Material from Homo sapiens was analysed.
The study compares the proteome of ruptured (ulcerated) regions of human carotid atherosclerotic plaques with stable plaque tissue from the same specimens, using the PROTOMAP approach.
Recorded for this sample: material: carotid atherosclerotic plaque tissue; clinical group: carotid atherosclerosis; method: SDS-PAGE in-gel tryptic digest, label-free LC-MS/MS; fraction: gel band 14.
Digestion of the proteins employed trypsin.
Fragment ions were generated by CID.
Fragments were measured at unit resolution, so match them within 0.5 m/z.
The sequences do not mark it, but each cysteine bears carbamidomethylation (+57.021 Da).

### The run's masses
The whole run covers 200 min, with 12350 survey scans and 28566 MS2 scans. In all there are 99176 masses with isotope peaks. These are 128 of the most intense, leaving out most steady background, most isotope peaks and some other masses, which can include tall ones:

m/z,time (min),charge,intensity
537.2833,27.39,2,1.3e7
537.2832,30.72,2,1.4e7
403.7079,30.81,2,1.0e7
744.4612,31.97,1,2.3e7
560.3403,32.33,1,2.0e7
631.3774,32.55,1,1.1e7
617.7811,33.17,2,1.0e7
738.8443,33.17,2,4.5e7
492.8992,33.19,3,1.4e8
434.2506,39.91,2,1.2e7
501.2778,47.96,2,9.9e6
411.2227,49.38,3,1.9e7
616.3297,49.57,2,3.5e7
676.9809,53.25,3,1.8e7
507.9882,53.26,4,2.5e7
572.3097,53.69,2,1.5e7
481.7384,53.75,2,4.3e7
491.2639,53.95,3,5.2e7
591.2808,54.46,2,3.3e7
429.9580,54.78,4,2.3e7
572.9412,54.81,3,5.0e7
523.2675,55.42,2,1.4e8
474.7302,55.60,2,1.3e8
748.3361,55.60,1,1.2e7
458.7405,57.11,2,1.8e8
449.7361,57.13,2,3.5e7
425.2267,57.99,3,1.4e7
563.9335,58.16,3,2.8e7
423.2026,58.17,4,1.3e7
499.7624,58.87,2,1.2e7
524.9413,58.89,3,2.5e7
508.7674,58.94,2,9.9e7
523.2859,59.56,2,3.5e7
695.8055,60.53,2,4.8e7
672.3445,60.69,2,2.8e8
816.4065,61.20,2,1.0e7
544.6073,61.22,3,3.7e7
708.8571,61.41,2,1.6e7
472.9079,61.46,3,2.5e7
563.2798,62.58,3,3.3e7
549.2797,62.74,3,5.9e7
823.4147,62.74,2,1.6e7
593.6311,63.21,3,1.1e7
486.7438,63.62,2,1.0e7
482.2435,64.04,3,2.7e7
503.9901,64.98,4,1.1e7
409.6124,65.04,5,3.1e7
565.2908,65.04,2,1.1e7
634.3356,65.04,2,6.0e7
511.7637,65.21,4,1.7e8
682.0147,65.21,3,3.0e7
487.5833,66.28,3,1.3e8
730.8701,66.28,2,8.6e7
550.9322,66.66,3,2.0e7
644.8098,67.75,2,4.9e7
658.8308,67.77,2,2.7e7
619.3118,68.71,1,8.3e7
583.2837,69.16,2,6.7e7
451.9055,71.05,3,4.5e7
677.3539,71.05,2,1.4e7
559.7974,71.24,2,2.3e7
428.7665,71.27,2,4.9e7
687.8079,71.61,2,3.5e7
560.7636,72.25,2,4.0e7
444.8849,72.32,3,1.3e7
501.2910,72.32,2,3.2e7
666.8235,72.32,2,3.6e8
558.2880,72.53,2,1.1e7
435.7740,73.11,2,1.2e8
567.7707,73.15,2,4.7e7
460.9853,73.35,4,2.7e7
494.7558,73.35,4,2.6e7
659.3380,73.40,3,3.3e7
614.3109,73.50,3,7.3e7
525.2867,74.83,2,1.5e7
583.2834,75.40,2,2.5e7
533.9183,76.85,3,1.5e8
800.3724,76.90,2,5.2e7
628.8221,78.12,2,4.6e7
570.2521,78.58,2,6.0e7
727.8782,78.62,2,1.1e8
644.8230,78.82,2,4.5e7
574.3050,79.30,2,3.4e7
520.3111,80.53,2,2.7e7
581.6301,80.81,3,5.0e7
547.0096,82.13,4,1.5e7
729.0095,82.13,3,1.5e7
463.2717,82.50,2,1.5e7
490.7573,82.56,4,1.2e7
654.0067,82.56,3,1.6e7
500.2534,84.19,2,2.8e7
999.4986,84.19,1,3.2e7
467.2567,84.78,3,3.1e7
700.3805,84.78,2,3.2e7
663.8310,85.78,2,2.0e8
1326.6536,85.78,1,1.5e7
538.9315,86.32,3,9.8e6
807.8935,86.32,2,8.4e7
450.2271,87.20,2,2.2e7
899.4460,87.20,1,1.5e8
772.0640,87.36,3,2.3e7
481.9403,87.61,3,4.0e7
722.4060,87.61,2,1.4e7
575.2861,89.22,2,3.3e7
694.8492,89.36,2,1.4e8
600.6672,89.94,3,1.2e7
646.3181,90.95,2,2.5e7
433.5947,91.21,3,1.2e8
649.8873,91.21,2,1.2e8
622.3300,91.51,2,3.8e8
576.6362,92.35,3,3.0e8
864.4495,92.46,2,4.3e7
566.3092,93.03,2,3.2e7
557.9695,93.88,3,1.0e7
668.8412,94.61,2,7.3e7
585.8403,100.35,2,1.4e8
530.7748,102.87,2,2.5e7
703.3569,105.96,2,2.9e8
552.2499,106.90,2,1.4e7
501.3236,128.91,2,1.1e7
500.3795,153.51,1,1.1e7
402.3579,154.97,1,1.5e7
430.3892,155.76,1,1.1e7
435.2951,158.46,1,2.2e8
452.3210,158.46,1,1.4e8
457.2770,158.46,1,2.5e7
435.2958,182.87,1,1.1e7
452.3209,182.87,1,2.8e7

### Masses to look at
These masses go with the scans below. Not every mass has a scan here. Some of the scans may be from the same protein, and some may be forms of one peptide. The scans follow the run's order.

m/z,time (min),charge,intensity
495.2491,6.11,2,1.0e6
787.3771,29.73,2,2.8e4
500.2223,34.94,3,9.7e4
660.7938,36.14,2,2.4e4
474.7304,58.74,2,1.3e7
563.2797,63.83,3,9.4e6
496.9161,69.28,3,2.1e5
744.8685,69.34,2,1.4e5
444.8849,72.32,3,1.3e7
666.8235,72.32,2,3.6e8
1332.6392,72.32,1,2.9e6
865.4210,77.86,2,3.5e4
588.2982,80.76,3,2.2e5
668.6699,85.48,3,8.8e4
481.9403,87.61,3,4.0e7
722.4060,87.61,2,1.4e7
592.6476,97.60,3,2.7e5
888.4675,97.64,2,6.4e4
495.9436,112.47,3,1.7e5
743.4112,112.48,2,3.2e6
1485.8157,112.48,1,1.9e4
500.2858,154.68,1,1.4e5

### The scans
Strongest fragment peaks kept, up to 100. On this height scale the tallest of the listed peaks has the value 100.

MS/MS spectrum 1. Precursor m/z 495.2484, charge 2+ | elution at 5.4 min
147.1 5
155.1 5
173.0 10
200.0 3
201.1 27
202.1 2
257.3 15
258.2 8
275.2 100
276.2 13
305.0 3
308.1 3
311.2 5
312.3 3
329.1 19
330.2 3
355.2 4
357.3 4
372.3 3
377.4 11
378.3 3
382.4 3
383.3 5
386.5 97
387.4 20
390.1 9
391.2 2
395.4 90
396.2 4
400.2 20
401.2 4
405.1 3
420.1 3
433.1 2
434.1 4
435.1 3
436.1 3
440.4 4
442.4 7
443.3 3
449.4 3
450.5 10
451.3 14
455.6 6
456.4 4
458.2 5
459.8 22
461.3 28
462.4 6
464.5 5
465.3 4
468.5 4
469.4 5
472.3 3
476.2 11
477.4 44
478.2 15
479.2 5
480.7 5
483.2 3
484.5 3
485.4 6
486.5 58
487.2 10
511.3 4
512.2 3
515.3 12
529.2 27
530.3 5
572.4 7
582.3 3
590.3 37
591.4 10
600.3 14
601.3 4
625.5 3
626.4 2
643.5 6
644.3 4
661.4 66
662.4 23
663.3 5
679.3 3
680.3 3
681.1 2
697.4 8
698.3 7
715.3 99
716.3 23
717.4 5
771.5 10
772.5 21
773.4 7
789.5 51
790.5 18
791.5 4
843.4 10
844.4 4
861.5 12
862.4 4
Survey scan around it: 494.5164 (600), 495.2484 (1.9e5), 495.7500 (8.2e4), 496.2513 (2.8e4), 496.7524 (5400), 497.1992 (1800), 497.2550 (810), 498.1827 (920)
Interpreted peaks: 147.1 y1 | 201.1 b2 | 257.3 y2-H2O | 275.2 y2 | 329.1 b3 | 390.1 y3 | 391.2 y3 13C | 395.4 y7^2 | 400.2 b4 | 401.2 b4 13C | 459.8 y8^2 | 461.3 y4 | 462.4 y4 13C | 486.5 prec-H2O^2 | 511.3 b5-H2O | 529.2 b5 | 530.3 b5 13C | 582.3 b6-H2O | 590.3 y5 | 591.4 y5 13C | 600.3 b6 | 601.3 b6 13C | 661.4 y6 | 662.4 y6 13C | 697.4 b7-H2O | 715.3 b7 | 716.3 b7 13C | 789.5 y7 | 790.5 y7 13C | 843.4 b8 | 844.4 b8 13C
Interpretation: AEQAEADKK, probability 99%

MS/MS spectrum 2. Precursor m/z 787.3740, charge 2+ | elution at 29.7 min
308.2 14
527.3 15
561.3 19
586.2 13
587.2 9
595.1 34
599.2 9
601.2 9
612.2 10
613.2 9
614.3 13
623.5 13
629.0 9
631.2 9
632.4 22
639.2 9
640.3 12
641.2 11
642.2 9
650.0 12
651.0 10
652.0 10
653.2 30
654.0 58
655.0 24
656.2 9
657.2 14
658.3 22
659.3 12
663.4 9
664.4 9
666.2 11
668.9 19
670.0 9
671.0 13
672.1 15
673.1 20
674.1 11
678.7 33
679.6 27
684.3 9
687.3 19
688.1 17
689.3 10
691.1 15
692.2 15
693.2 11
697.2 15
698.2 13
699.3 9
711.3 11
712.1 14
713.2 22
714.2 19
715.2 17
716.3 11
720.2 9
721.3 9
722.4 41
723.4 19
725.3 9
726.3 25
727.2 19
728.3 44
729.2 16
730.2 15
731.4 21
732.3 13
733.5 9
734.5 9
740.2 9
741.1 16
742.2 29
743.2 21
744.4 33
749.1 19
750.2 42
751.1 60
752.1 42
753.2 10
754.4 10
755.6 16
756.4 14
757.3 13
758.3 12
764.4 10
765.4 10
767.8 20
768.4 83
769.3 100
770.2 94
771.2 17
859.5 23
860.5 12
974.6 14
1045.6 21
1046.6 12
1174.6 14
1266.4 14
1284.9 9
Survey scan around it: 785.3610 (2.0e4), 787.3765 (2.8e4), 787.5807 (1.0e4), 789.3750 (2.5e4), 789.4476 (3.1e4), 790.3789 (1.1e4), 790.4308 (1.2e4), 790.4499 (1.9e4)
Interpreted peaks: 561.3 y5 | 623.5 y11^2 | 731.4 y6 | 732.3 y6 13C | 859.5 y7 | 860.5 y7 13C | 974.6 y8 | 1045.6 y9 | 1046.6 y9 13C | 1174.6 y10
Interpretation: AEQAEADKK[+42.0106]AAEDR, probability 35%; else AEQAEADK[+42.0106]KAAEDR, probability 5%
The peaks do not settle the modification site.

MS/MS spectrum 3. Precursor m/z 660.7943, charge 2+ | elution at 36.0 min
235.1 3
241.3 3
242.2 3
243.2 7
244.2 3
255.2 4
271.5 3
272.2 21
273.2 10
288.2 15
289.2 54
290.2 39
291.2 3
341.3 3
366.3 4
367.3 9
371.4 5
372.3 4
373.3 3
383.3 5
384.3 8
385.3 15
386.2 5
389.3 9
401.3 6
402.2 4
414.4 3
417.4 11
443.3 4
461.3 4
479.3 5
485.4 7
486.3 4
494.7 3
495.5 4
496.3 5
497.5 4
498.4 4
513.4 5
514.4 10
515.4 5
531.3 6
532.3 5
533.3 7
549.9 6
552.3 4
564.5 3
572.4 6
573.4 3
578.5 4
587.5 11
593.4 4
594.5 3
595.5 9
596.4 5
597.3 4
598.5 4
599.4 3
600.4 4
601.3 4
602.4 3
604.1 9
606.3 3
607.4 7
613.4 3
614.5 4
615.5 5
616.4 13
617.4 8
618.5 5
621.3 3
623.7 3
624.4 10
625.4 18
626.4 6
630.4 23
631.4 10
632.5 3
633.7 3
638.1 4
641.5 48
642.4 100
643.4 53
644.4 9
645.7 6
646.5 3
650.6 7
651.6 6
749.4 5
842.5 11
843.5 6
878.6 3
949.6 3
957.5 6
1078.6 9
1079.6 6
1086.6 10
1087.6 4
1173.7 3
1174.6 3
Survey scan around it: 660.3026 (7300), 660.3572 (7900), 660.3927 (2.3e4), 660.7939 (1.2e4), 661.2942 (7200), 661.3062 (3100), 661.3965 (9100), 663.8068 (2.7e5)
Interpreted peaks: 235.1 y2 | 243.2 b2 | 443.3 b4 | 461.3 y4-H2O | 479.3 y4 | 572.4 b5 | 587.5 b11^2 | 595.5 y11-H2O^2 | 621.3 y6 | 749.4 y7 | 842.5 b8 | 843.5 b8 13C | 878.6 y8 | 949.6 y9 | 957.5 b9 | 1078.6 y10 | 1079.6 y10 13C | 1086.6 b10 | 1087.6 b10 13C | 1173.7 b11 | 1174.6 b11 13C
Interpretation: LEEAEKAADESE, probability 90%

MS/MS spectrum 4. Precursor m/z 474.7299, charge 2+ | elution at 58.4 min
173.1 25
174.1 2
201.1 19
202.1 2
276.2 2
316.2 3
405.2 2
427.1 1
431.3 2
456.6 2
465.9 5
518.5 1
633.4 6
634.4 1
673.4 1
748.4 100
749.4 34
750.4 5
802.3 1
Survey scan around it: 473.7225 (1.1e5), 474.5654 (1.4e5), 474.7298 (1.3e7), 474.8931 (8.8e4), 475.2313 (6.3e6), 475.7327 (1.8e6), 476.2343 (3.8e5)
Interpreted peaks: 173.1 a2 | 201.1 b2 | 276.2 y2 | 316.2 b3 | 405.2 y3 | 431.3 b4 | 465.9 prec-H2O^2 | 633.4 y5 | 634.4 y5 13C | 673.4 b6 | 748.4 y6 | 749.4 y6 13C
Interpretation: SIDDLEEK, probability 99%

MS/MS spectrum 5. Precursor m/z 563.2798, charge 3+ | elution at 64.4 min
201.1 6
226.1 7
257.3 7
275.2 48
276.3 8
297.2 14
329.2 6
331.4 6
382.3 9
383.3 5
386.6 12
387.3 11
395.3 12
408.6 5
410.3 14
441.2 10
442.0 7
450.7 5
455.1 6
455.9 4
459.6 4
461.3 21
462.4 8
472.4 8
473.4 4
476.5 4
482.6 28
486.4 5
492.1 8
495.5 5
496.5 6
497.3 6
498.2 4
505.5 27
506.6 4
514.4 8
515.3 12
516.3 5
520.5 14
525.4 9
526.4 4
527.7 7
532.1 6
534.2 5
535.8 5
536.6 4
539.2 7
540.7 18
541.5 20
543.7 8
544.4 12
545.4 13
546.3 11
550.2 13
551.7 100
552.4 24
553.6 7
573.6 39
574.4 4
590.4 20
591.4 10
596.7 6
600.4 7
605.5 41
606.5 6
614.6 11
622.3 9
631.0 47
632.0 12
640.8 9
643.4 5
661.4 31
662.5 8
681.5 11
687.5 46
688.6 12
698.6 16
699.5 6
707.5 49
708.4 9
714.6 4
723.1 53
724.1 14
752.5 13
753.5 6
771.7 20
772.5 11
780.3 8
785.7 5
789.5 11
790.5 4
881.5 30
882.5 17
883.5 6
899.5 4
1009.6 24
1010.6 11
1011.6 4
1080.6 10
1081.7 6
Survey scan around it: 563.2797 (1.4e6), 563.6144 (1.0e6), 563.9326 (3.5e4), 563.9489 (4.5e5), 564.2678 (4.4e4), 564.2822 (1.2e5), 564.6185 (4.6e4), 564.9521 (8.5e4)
Interpreted peaks: 226.1 b2-H2O | 257.3 y2-H2O | 275.2 y2 | 297.2 b3-H2O | 395.3 y7^2 | 410.3 b4-H2O | 461.3 y4 | 462.4 y4 13C | 482.6 y13^3 | 495.5 y9^2 | 505.5 b9-H2O^2 | 520.5 y14^3 | 525.4 b5-H2O | 526.4 b5-H2O 13C | 550.2 b10^2 | 573.6 y10^2 | 590.4 y5 | 591.4 y5 13C | 605.5 b11-H2O^2 | 614.6 b11^2 | 631.0 y11^2 | 640.8 b12-H2O^2 | 643.4 y6-H2O | 661.4 y6 | 662.5 y6 13C | 681.5 b6-H2O | 687.5 y12^2 | 698.6 b13-H2O^2 | 707.5 b13^2 | 723.1 y13^2 | 789.5 y7 | 790.5 y7 13C | 881.5 b8-H2O | 882.5 b8-H2O 13C | 899.5 b8 | 1080.6 b10-H2O | 1081.7 b10-H2O 13C
Interpretation: ENAIDRAEQAEADKK, probability 50%; else ENALDRAEQAEADKK, probability 50%
The I/L forms fit the peaks equally well.

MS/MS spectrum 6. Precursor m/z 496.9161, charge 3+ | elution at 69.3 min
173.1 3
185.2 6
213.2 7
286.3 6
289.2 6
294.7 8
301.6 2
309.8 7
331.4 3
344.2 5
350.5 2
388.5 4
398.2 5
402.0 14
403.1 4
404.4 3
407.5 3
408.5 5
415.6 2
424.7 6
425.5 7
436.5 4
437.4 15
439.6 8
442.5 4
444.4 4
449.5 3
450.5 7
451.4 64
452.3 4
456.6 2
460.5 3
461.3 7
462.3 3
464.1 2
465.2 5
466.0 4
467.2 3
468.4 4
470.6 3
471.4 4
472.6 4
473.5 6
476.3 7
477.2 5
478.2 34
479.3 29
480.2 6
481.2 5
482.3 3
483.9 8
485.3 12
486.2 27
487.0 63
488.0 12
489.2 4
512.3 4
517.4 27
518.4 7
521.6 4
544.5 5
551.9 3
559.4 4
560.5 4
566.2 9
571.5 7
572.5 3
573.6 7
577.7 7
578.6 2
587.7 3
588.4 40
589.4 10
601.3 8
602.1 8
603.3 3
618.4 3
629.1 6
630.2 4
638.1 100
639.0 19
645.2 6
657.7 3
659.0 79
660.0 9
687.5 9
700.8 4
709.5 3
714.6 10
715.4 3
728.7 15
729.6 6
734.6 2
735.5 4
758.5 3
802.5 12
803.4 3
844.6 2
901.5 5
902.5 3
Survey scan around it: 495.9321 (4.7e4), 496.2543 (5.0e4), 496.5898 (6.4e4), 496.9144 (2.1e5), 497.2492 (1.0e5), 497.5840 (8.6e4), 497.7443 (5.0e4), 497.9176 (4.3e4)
Interpreted peaks: 289.2 y2 | 294.7 y5^2 | 402.0 y7^2 or b8^2 | 437.4 y8^2 | 451.4 b9^2 | 487.0 b10^2 | 517.4 y4 | 518.4 y4 13C | 588.4 y5 | 589.4 y5 13C | 687.5 y6 | 802.5 y7 or b8 | 901.5 b9 | 902.5 b9 13C
Interpretation: KATDAEADVAS[+27.9949]LNR, probability 85%

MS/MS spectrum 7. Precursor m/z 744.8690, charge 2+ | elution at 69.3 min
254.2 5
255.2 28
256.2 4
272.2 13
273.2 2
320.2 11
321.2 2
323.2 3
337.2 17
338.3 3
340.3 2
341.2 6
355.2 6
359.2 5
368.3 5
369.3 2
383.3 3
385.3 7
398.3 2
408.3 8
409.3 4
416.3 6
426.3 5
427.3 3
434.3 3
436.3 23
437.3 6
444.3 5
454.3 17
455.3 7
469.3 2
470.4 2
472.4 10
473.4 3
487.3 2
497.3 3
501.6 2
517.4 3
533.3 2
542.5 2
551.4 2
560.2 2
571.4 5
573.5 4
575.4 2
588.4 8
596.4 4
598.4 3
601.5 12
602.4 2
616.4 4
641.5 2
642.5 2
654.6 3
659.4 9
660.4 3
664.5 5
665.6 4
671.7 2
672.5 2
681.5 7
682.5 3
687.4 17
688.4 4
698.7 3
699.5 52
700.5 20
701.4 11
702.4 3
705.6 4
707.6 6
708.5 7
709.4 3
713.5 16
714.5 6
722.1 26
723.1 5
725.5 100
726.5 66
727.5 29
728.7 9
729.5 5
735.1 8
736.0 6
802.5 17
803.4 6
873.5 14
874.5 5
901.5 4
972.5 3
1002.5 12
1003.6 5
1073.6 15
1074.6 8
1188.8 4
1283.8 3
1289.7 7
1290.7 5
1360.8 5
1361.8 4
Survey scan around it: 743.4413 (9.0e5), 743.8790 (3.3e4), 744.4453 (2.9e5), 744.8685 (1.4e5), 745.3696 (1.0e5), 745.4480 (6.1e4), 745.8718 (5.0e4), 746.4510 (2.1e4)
Same neutral mass as scan 6, in a different charge state and at about the same time. Recurring here: scan 6's b9, y4 and y5.
Interpreted peaks: 272.2 y2-NH3 | 385.3 y3-NH3 | 398.3 b4-H2O | 416.3 b4 | 469.3 b5-H2O | 487.3 b5 | 517.4 y4 | 571.4 y5-NH3 | 588.4 y5 | 598.4 b6-H2O | 616.4 b6 | 659.4 a7 | 687.4 y6 or b7 | 802.5 y7 or b8 | 873.5 y8 | 874.5 y8 13C | 901.5 b9 | 972.5 b10 | 1002.5 y9 | 1003.6 y9 13C | 1073.6 y10 | 1074.6 y10 13C | 1289.7 y12 | 1290.7 y12 13C | 1360.8 y13 | 1361.8 y13 13C
Interpretation: KATDAEADVAS[+27.9949]LNR, probability 85%

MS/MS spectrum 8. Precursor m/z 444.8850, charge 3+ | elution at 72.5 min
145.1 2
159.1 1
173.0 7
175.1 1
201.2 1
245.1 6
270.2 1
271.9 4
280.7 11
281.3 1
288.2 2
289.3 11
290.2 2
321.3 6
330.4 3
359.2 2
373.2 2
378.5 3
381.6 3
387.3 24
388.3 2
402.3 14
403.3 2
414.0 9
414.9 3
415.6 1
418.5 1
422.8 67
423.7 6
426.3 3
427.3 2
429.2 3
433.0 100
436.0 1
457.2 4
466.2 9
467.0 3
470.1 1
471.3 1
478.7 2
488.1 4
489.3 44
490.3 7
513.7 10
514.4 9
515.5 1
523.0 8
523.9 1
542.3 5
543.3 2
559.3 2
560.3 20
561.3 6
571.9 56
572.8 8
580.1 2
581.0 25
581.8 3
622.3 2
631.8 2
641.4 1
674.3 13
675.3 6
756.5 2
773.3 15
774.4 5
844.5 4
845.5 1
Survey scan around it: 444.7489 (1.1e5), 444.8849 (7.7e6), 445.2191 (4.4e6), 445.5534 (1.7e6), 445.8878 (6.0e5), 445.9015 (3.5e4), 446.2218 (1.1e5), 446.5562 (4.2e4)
Interpreted peaks: 173.0 b2 | 289.3 y2 | 330.4 y6^2 | 387.3 b8^2 | 402.3 y3 | 403.3 y3 13C | 422.8 b9^2 | 457.2 b10-H2O^2 | 466.2 b10^2 | 488.1 b5 | 489.3 y4 | 490.3 y4 13C | 513.7 b11-H2O^2 | 523.0 b11^2 | 559.3 b6 | 560.3 y5 | 561.3 y5 13C | 571.9 y11-H2O^2 | 581.0 y11^2 | 622.3 y12-H2O^2 | 674.3 b7 | 675.3 b7 13C | 773.3 b8 | 844.5 b9
Interpretation: ATDAEADVASLNR, probability 99%

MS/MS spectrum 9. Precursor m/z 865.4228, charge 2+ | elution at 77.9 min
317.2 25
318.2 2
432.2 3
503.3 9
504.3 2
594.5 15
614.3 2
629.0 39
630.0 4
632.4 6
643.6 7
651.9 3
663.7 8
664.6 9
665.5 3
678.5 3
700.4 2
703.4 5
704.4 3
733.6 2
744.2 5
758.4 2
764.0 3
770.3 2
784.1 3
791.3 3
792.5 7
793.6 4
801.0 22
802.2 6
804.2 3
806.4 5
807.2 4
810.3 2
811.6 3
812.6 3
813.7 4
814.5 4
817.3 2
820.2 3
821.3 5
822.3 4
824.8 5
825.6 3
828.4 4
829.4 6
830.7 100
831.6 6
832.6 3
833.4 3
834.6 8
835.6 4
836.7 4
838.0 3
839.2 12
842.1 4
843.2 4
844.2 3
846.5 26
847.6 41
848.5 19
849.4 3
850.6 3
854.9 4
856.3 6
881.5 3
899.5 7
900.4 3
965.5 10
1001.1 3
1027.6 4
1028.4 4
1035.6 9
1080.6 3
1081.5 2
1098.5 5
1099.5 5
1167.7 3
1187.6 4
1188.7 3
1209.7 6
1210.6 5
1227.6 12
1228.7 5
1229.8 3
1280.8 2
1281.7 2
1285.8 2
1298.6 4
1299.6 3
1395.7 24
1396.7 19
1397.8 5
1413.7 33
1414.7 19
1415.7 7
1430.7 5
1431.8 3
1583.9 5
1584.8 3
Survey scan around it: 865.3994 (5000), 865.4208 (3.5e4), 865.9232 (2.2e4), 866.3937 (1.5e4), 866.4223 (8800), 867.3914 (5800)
Interpreted peaks: 317.2 y2 | 432.2 y3 | 503.3 y4 | 504.3 y4 13C | 594.5 y10^2 | 632.4 y5 | 651.9 y11^2 | 703.4 y6 | 704.4 y6 13C | 801.0 y14^2 | 881.5 b8-H2O | 899.5 b8 | 900.4 b8 13C | 1027.6 b9 | 1080.6 b10-H2O | 1098.5 b10 | 1187.6 y10 | 1188.7 y10 13C | 1227.6 b11 | 1228.7 b11 13C | 1298.6 b12 | 1299.6 b12 13C | 1395.7 b13-H2O | 1396.7 b13-H2O 13C | 1413.7 b13 | 1414.7 b13 13C
Interpretation: ENAIDRAEQAEADK[+42.0106]K, probability 45%; else ENALDRAEQAEADK[+42.0106]K, probability 45%
The I/L forms fit the peaks equally well.

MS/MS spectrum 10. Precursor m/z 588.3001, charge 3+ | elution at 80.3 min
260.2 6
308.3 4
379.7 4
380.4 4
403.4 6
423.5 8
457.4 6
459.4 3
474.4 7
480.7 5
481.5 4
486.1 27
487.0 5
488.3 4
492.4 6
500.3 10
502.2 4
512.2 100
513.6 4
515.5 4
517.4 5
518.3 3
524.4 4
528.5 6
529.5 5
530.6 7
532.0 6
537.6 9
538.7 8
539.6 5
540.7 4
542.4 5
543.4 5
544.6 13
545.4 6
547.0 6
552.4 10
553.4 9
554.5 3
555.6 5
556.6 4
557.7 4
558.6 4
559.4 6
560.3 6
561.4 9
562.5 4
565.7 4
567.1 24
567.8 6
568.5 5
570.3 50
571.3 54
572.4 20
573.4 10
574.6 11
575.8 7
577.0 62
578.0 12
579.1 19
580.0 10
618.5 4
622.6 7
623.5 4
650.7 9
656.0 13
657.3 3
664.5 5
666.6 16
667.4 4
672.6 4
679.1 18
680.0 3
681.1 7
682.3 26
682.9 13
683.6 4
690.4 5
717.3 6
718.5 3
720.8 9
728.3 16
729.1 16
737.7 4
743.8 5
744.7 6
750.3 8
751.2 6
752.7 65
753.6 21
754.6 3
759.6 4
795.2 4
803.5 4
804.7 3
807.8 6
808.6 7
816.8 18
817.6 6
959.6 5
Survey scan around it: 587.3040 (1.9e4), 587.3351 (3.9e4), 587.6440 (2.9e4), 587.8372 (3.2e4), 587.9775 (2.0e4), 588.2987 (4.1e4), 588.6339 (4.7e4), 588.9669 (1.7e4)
Interpreted peaks: 260.2 b2 | 403.4 y3 | 423.5 y7^2 | 537.6 y9^2 | 570.3 y5-H2O | 571.3 y5-NH3 | 572.4 y5-NH3 13C | 679.1 y11^2 | 690.4 b5 | 717.3 y6 | 718.5 y6 13C | 752.7 y12^2 | 803.5 b6 | 816.8 y13^2
Interpretation: MQM[+15.9949]LK[+42.0106]LDKENAIDR, probability 45%; else MQM[+15.9949]LK[+42.0106]LDKENALDR, probability 45%
The I/L forms fit the peaks equally well.

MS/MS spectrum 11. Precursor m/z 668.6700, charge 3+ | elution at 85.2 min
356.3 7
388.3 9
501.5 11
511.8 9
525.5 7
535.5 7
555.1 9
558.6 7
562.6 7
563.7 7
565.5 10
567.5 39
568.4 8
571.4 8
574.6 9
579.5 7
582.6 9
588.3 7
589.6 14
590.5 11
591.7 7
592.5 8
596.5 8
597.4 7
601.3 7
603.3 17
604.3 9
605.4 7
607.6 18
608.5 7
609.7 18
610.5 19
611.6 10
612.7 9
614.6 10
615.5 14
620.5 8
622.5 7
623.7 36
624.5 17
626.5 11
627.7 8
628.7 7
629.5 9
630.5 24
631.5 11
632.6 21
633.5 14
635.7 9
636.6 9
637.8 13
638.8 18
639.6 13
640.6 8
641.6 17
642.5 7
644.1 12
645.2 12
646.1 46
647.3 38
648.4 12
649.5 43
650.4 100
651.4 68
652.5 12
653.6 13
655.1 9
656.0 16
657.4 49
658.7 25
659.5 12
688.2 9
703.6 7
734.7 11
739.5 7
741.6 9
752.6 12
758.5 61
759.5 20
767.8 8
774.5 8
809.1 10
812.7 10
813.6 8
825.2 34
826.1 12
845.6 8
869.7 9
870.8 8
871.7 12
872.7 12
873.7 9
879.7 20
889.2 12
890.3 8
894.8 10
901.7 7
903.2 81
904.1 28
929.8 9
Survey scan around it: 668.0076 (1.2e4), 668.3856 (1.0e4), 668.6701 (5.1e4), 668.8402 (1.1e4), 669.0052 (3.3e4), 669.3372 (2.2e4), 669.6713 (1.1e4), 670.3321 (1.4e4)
Interpreted peaks: 356.3 b3 | 388.3 y3 | 501.5 y4 | 567.5 b9^2 | 574.6 y9^2 | 623.7 b10^2 | 630.5 y5 | 631.5 y5 13C | 752.6 b12^2 | 758.5 y6 | 759.5 y6 13C | 809.1 b13^2 | 825.2 y13^2 | 871.7 y7 | 903.2 y14^2
Interpretation: AQK[+27.9949]DEEKM[+15.9949]EIQEIQLK, probability 50%; else AQKDEEK[+27.9949]M[+15.9949]EIQEIQLK, probability 35%
The peaks do not settle the modification site.

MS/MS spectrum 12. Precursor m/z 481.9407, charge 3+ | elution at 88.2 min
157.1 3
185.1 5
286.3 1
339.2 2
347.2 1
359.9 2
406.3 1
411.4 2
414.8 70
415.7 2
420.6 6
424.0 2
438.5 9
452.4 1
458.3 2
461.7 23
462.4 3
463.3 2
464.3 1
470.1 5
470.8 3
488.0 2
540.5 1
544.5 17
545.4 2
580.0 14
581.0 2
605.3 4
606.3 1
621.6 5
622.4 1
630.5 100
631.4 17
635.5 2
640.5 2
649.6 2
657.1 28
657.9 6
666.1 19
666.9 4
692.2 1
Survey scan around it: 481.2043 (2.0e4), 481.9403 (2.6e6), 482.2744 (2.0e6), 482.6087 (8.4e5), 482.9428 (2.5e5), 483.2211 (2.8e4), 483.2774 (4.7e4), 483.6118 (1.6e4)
Interpreted peaks: 157.1 a2 | 185.1 b2 | 359.9 y6^2 | 411.4 b8-H2O^2 | 414.8 y7-H2O^2 or y11-H2O^3 | 438.5 y12-H2O^3 | 458.3 y4-H2O | 488.0 y8^2 | 544.5 y9^2 | 580.0 y10^2 | 605.3 y5 | 606.3 y5 13C | 630.5 y11^2 | 640.5 b12-H2O^2 | 657.1 y12-H2O^2 | 666.1 y12^2
Interpretation: LATALQKLEEAEK, probability 99%

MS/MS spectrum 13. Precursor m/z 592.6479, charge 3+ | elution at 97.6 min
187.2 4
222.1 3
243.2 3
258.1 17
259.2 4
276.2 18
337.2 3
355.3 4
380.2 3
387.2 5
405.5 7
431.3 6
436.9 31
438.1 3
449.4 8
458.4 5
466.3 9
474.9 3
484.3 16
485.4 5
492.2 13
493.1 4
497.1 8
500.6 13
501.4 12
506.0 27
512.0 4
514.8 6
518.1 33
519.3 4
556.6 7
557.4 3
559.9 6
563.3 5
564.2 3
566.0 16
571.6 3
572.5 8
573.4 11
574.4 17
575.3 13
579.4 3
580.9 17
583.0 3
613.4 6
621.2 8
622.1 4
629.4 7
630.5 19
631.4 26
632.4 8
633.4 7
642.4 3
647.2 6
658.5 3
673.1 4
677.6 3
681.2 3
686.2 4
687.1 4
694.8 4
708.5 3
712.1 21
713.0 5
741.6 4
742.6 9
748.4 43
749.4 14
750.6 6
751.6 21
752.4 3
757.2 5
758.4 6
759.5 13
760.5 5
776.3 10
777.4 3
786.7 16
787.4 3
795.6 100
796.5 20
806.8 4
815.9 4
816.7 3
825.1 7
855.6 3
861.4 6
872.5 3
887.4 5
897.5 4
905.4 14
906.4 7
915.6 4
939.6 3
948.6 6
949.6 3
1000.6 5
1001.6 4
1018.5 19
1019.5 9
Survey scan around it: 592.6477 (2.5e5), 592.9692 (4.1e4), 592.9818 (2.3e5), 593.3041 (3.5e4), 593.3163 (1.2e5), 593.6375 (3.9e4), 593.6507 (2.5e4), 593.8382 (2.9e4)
Interpreted peaks: -
Interpretation: unknown

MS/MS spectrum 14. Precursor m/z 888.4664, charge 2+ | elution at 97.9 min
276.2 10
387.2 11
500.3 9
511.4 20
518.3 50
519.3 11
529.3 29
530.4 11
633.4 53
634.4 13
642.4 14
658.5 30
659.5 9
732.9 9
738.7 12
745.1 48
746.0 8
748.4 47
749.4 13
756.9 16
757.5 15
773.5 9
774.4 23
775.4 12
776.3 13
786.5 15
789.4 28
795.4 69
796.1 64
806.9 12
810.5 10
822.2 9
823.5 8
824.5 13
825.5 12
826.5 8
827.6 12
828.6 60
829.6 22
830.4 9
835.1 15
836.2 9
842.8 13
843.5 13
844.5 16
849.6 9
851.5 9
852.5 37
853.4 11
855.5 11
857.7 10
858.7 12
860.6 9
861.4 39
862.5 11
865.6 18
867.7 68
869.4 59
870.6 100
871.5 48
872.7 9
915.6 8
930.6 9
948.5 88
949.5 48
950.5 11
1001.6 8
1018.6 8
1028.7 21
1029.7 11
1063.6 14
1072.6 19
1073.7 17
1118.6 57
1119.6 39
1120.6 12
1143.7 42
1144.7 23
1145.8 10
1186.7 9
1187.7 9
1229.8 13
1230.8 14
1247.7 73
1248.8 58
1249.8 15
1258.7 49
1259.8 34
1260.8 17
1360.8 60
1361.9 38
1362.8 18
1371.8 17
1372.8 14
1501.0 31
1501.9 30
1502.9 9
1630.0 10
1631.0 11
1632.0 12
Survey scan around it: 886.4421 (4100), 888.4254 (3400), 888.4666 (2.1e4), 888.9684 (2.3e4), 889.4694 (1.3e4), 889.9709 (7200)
Compared with scan 4, the neutral mass is about 827.47 Da heavier. The peaks in common include that scan's y2, y5 and y6. Moved by the same mass: that scan's b2 to 1028.7 (b9 here), b3 to 1143.7 (b10 here), b4 to 1258.7 (b11 here), b6 to 1501.0 (b13 here).
Interpreted peaks: 276.2 y2 | 387.2 y3-H2O | 500.3 y4-H2O | 511.4 b5-H2O | 518.3 y4 | 519.3 y4 13C | 529.3 b5 | 530.4 b5 13C | 633.4 y5 | 634.4 y5 13C | 658.5 b6 | 659.5 b6 13C | 745.1 y12^2 | 748.4 y6 | 749.4 y6 13C | 795.4 y13^2 | 810.5 b7-H2O | 828.6 b7 | 829.6 b7 13C | 843.5 y7-H2O | 844.5 y7-NH3 | 861.4 y7 | 862.5 y7 13C | 915.6 b8 | 948.5 y8 | 949.5 y8 13C | 1028.7 b9 | 1029.7 b9 13C | 1118.6 y9 | 1119.6 y9 13C | 1143.7 b10 | 1144.7 b10 13C | 1247.7 y10 | 1248.8 y10 13C | 1258.7 b11 | 1259.8 b11 13C | 1360.8 y11 | 1361.9 y11 13C | 1371.8 b12 | 1372.8 b12 13C | 1501.0 b13 | 1501.9 b13 13C
Interpretation: SVTKLEK[+42.0106]SIDDLEEK, probability 90%

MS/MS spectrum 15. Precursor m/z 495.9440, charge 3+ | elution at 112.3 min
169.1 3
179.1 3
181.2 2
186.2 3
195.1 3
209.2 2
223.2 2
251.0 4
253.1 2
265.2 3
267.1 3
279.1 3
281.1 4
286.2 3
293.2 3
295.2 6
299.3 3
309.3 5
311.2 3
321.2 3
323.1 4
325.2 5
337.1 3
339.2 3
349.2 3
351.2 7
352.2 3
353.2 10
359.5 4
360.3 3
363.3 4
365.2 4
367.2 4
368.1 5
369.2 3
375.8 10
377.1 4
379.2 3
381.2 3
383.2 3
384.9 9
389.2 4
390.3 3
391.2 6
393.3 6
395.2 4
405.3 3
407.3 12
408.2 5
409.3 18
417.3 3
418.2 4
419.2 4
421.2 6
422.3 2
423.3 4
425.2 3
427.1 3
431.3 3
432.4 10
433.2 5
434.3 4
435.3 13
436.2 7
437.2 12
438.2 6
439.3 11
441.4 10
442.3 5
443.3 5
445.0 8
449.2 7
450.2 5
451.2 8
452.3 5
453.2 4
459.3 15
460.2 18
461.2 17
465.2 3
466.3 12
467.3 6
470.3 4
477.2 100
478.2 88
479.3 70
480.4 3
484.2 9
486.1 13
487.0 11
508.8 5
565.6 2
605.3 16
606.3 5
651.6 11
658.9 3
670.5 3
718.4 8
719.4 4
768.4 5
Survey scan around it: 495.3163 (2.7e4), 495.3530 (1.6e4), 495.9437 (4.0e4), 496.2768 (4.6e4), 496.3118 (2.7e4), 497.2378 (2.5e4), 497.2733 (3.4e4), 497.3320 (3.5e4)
Interpreted peaks: 286.2 b3 | 375.8 b7-H2O^2 | 384.9 b7^2 | 432.4 b8-H2O^2 | 441.4 b8^2 | 459.3 y4-NH3 | 470.3 b5 | 605.3 y5 | 606.3 y5 13C | 651.6 y11^2 | 718.4 y6 | 719.4 y6 13C | 768.4 b7
Interpretation: LATALQK[+42.0106]LEEAEK, probability 90%

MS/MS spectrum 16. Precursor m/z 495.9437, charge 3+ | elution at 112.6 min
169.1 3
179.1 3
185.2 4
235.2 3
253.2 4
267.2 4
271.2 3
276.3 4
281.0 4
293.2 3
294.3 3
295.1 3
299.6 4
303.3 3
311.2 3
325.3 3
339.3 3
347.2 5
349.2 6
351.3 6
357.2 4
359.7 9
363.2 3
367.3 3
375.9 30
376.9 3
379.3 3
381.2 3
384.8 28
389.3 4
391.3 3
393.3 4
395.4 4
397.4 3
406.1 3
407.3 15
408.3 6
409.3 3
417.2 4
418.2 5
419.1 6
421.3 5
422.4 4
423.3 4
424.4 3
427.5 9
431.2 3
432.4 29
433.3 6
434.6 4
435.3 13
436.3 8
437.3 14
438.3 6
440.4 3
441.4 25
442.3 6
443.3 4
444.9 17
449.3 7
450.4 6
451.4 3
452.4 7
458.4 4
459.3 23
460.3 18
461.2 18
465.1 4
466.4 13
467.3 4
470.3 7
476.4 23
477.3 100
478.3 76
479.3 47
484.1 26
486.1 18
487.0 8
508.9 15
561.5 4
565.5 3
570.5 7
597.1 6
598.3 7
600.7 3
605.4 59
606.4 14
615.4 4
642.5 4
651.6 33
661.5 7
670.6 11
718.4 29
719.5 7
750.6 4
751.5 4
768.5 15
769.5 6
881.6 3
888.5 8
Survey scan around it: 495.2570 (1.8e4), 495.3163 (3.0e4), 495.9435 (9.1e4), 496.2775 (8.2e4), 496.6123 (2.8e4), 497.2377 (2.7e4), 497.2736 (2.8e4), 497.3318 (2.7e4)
Same precursor as scan 15 and at about the same time. Shared peaks include scan 15's b5, b7, b7^2, b8^2, y5, y6 and y11^2.
Interpreted peaks: 185.2 b2 | 276.3 y2 | 347.2 y3 | 357.2 b4 | 359.7 y6^2 | 375.9 b7-H2O^2 | 384.8 b7^2 | 432.4 b8-H2O^2 | 441.4 b8^2 | 444.9 y7^2 | 459.3 y4-NH3 | 470.3 b5 | 476.4 y4 | 508.9 y8^2 | 598.3 b6 | 605.4 y5 | 606.4 y5 13C | 651.6 y11^2 | 670.6 b12^2 | 718.4 y6 | 719.5 y6 13C | 768.5 b7 | 769.5 b7 13C | 881.6 b8 | 888.5 y7
Interpretation: LATALQK[+42.0106]LEEAEK, probability 90%

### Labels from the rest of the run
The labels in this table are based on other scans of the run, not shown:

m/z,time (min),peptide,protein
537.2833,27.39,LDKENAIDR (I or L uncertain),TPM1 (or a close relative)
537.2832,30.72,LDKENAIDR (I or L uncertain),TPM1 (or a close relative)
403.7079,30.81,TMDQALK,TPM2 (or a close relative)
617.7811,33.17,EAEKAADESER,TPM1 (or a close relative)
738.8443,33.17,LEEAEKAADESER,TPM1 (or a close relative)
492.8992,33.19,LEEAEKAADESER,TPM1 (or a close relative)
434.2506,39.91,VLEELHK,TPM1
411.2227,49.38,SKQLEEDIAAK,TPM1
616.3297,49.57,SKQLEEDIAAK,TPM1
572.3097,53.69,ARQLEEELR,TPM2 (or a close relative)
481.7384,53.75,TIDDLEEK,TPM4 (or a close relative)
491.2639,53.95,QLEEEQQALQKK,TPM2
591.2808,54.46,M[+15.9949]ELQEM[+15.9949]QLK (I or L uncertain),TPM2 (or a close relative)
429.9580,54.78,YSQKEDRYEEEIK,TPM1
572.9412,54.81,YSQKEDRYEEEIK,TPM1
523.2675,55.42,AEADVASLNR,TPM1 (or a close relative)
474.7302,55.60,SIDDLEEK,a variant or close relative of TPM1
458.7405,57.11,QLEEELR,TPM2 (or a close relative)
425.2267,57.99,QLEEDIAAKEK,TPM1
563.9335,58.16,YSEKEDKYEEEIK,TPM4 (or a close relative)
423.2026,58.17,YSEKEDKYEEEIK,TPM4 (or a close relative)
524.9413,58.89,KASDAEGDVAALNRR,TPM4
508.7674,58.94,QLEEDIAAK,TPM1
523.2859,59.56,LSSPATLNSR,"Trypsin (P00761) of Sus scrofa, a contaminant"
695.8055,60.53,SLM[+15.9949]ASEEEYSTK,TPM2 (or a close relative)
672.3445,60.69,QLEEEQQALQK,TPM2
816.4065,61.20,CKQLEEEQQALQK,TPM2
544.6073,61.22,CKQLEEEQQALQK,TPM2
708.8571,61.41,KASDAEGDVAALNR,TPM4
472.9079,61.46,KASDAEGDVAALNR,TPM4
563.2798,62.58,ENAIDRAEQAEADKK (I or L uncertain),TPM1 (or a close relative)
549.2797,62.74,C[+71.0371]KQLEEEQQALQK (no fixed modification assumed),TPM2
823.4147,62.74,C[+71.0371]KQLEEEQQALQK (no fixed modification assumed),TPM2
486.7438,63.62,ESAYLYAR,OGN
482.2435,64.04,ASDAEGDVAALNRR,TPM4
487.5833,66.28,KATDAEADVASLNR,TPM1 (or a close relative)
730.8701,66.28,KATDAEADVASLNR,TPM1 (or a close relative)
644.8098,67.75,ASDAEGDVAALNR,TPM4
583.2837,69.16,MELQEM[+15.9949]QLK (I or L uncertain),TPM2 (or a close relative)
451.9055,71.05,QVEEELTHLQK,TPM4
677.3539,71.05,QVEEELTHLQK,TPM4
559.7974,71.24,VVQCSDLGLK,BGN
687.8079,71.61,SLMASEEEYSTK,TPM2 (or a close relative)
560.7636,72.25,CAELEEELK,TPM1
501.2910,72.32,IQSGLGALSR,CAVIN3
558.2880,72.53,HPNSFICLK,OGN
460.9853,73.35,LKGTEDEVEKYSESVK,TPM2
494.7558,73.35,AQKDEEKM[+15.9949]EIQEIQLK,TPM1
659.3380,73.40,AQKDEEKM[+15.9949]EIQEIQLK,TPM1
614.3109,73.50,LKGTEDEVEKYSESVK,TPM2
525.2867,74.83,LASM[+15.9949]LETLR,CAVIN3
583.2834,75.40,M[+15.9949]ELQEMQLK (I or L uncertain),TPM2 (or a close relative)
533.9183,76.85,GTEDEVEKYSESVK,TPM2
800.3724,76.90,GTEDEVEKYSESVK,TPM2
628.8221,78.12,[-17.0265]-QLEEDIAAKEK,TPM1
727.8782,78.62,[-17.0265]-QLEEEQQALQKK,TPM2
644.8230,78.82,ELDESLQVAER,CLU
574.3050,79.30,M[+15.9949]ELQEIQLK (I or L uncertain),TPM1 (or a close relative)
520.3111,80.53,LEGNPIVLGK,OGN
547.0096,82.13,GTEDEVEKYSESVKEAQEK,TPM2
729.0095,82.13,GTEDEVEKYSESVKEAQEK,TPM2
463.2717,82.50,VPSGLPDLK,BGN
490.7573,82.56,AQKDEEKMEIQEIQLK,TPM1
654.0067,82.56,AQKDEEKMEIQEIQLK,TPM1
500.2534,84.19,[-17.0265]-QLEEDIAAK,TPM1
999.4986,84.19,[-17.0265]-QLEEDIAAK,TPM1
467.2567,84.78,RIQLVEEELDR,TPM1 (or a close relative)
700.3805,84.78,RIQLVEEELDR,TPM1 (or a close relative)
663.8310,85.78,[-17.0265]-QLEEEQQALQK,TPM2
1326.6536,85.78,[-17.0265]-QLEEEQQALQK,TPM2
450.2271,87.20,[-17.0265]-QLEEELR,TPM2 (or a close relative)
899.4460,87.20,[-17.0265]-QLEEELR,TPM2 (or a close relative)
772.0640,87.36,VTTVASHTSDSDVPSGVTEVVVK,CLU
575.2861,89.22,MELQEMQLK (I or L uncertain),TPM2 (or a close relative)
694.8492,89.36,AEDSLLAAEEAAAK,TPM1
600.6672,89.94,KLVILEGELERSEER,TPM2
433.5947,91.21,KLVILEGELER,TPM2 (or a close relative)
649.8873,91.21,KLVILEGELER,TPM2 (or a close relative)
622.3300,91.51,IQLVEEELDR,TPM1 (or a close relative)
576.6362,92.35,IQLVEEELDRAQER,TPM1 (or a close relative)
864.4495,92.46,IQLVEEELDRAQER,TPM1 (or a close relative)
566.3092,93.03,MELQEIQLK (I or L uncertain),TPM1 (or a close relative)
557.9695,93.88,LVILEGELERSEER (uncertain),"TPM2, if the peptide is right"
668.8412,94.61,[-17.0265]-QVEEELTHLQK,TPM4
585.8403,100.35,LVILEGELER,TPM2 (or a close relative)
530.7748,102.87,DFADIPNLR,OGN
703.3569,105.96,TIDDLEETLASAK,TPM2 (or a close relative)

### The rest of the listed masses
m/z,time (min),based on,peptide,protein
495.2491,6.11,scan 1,AEQAEADKK,TPM1 (or a close relative)
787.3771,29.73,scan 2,AEQAEADKK[+42.0106]AAEDR (only a guess),"TPM1, if the peptide is right"
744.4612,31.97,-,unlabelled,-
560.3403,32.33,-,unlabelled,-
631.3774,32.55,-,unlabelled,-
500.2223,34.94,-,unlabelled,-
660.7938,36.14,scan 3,LEEAEKAADESE,TPM1 (or a close relative)
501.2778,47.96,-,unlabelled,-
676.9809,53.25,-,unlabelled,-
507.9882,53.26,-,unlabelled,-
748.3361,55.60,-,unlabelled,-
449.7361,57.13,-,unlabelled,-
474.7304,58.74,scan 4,SIDDLEEK,a variant or close relative of TPM1
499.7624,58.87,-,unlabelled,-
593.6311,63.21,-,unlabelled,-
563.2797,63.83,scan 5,ENAIDRAEQAEADKK (I or L uncertain),TPM1 (or a close relative)
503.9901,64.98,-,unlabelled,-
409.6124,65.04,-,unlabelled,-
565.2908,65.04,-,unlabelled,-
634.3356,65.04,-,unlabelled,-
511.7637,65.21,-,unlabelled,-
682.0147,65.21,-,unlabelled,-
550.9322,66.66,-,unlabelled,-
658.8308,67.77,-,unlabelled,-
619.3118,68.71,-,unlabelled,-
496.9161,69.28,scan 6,KATDAEADVAS[+27.9949]LNR,TPM1 (or a close relative)
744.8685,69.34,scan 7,KATDAEADVAS[+27.9949]LNR,TPM1 (or a close relative)
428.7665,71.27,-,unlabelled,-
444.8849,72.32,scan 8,ATDAEADVASLNR,TPM1 (or a close relative)
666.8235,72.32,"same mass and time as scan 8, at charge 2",ATDAEADVASLNR,TPM1 (or a close relative)
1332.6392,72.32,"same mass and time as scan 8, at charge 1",ATDAEADVASLNR,TPM1 (or a close relative)
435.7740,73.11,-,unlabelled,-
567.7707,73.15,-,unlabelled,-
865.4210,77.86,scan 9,ENAIDRAEQAEADK[+42.0106]K (I or L uncertain),TPM1 (or a close relative)
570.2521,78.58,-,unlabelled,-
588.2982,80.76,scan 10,MQM[+15.9949]LK[+42.0106]LDKENAIDR (I or L uncertain),TPM1 (or a close relative)
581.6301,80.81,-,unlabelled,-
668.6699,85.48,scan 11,AQK[+27.9949]DEEKM[+15.9949]EIQEIQLK (site uncertain),TPM1
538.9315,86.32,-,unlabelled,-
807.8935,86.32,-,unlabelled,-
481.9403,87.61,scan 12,LATALQKLEEAEK,TPM1 (or a close relative)
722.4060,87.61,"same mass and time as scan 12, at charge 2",LATALQKLEEAEK,TPM1 (or a close relative)
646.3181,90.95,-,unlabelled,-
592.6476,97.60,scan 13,unlabelled,-
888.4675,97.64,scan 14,SVTKLEK[+42.0106]SIDDLEEK,a variant or close relative of TPM1
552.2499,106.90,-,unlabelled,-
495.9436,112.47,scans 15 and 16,LATALQK[+42.0106]LEEAEK,TPM1 (or a close relative)
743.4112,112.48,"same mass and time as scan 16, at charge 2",LATALQK[+42.0106]LEEAEK,TPM1 (or a close relative)
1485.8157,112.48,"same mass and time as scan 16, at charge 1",LATALQK[+42.0106]LEEAEK,TPM1 (or a close relative)
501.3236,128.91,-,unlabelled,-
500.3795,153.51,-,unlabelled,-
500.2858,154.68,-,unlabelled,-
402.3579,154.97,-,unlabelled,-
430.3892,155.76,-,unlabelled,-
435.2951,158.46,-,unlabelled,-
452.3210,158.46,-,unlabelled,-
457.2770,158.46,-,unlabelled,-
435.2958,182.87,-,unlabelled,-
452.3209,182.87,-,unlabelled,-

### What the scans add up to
- Scans 1, 3, 4, 5, 6, 7, 8, 9, 10, 11, 12, 14, 15 and 16: 10 peptides of Tropomyosin alpha-1 chain (TPM1, P09493) or of its close relatives. Scan 2 may belong here too.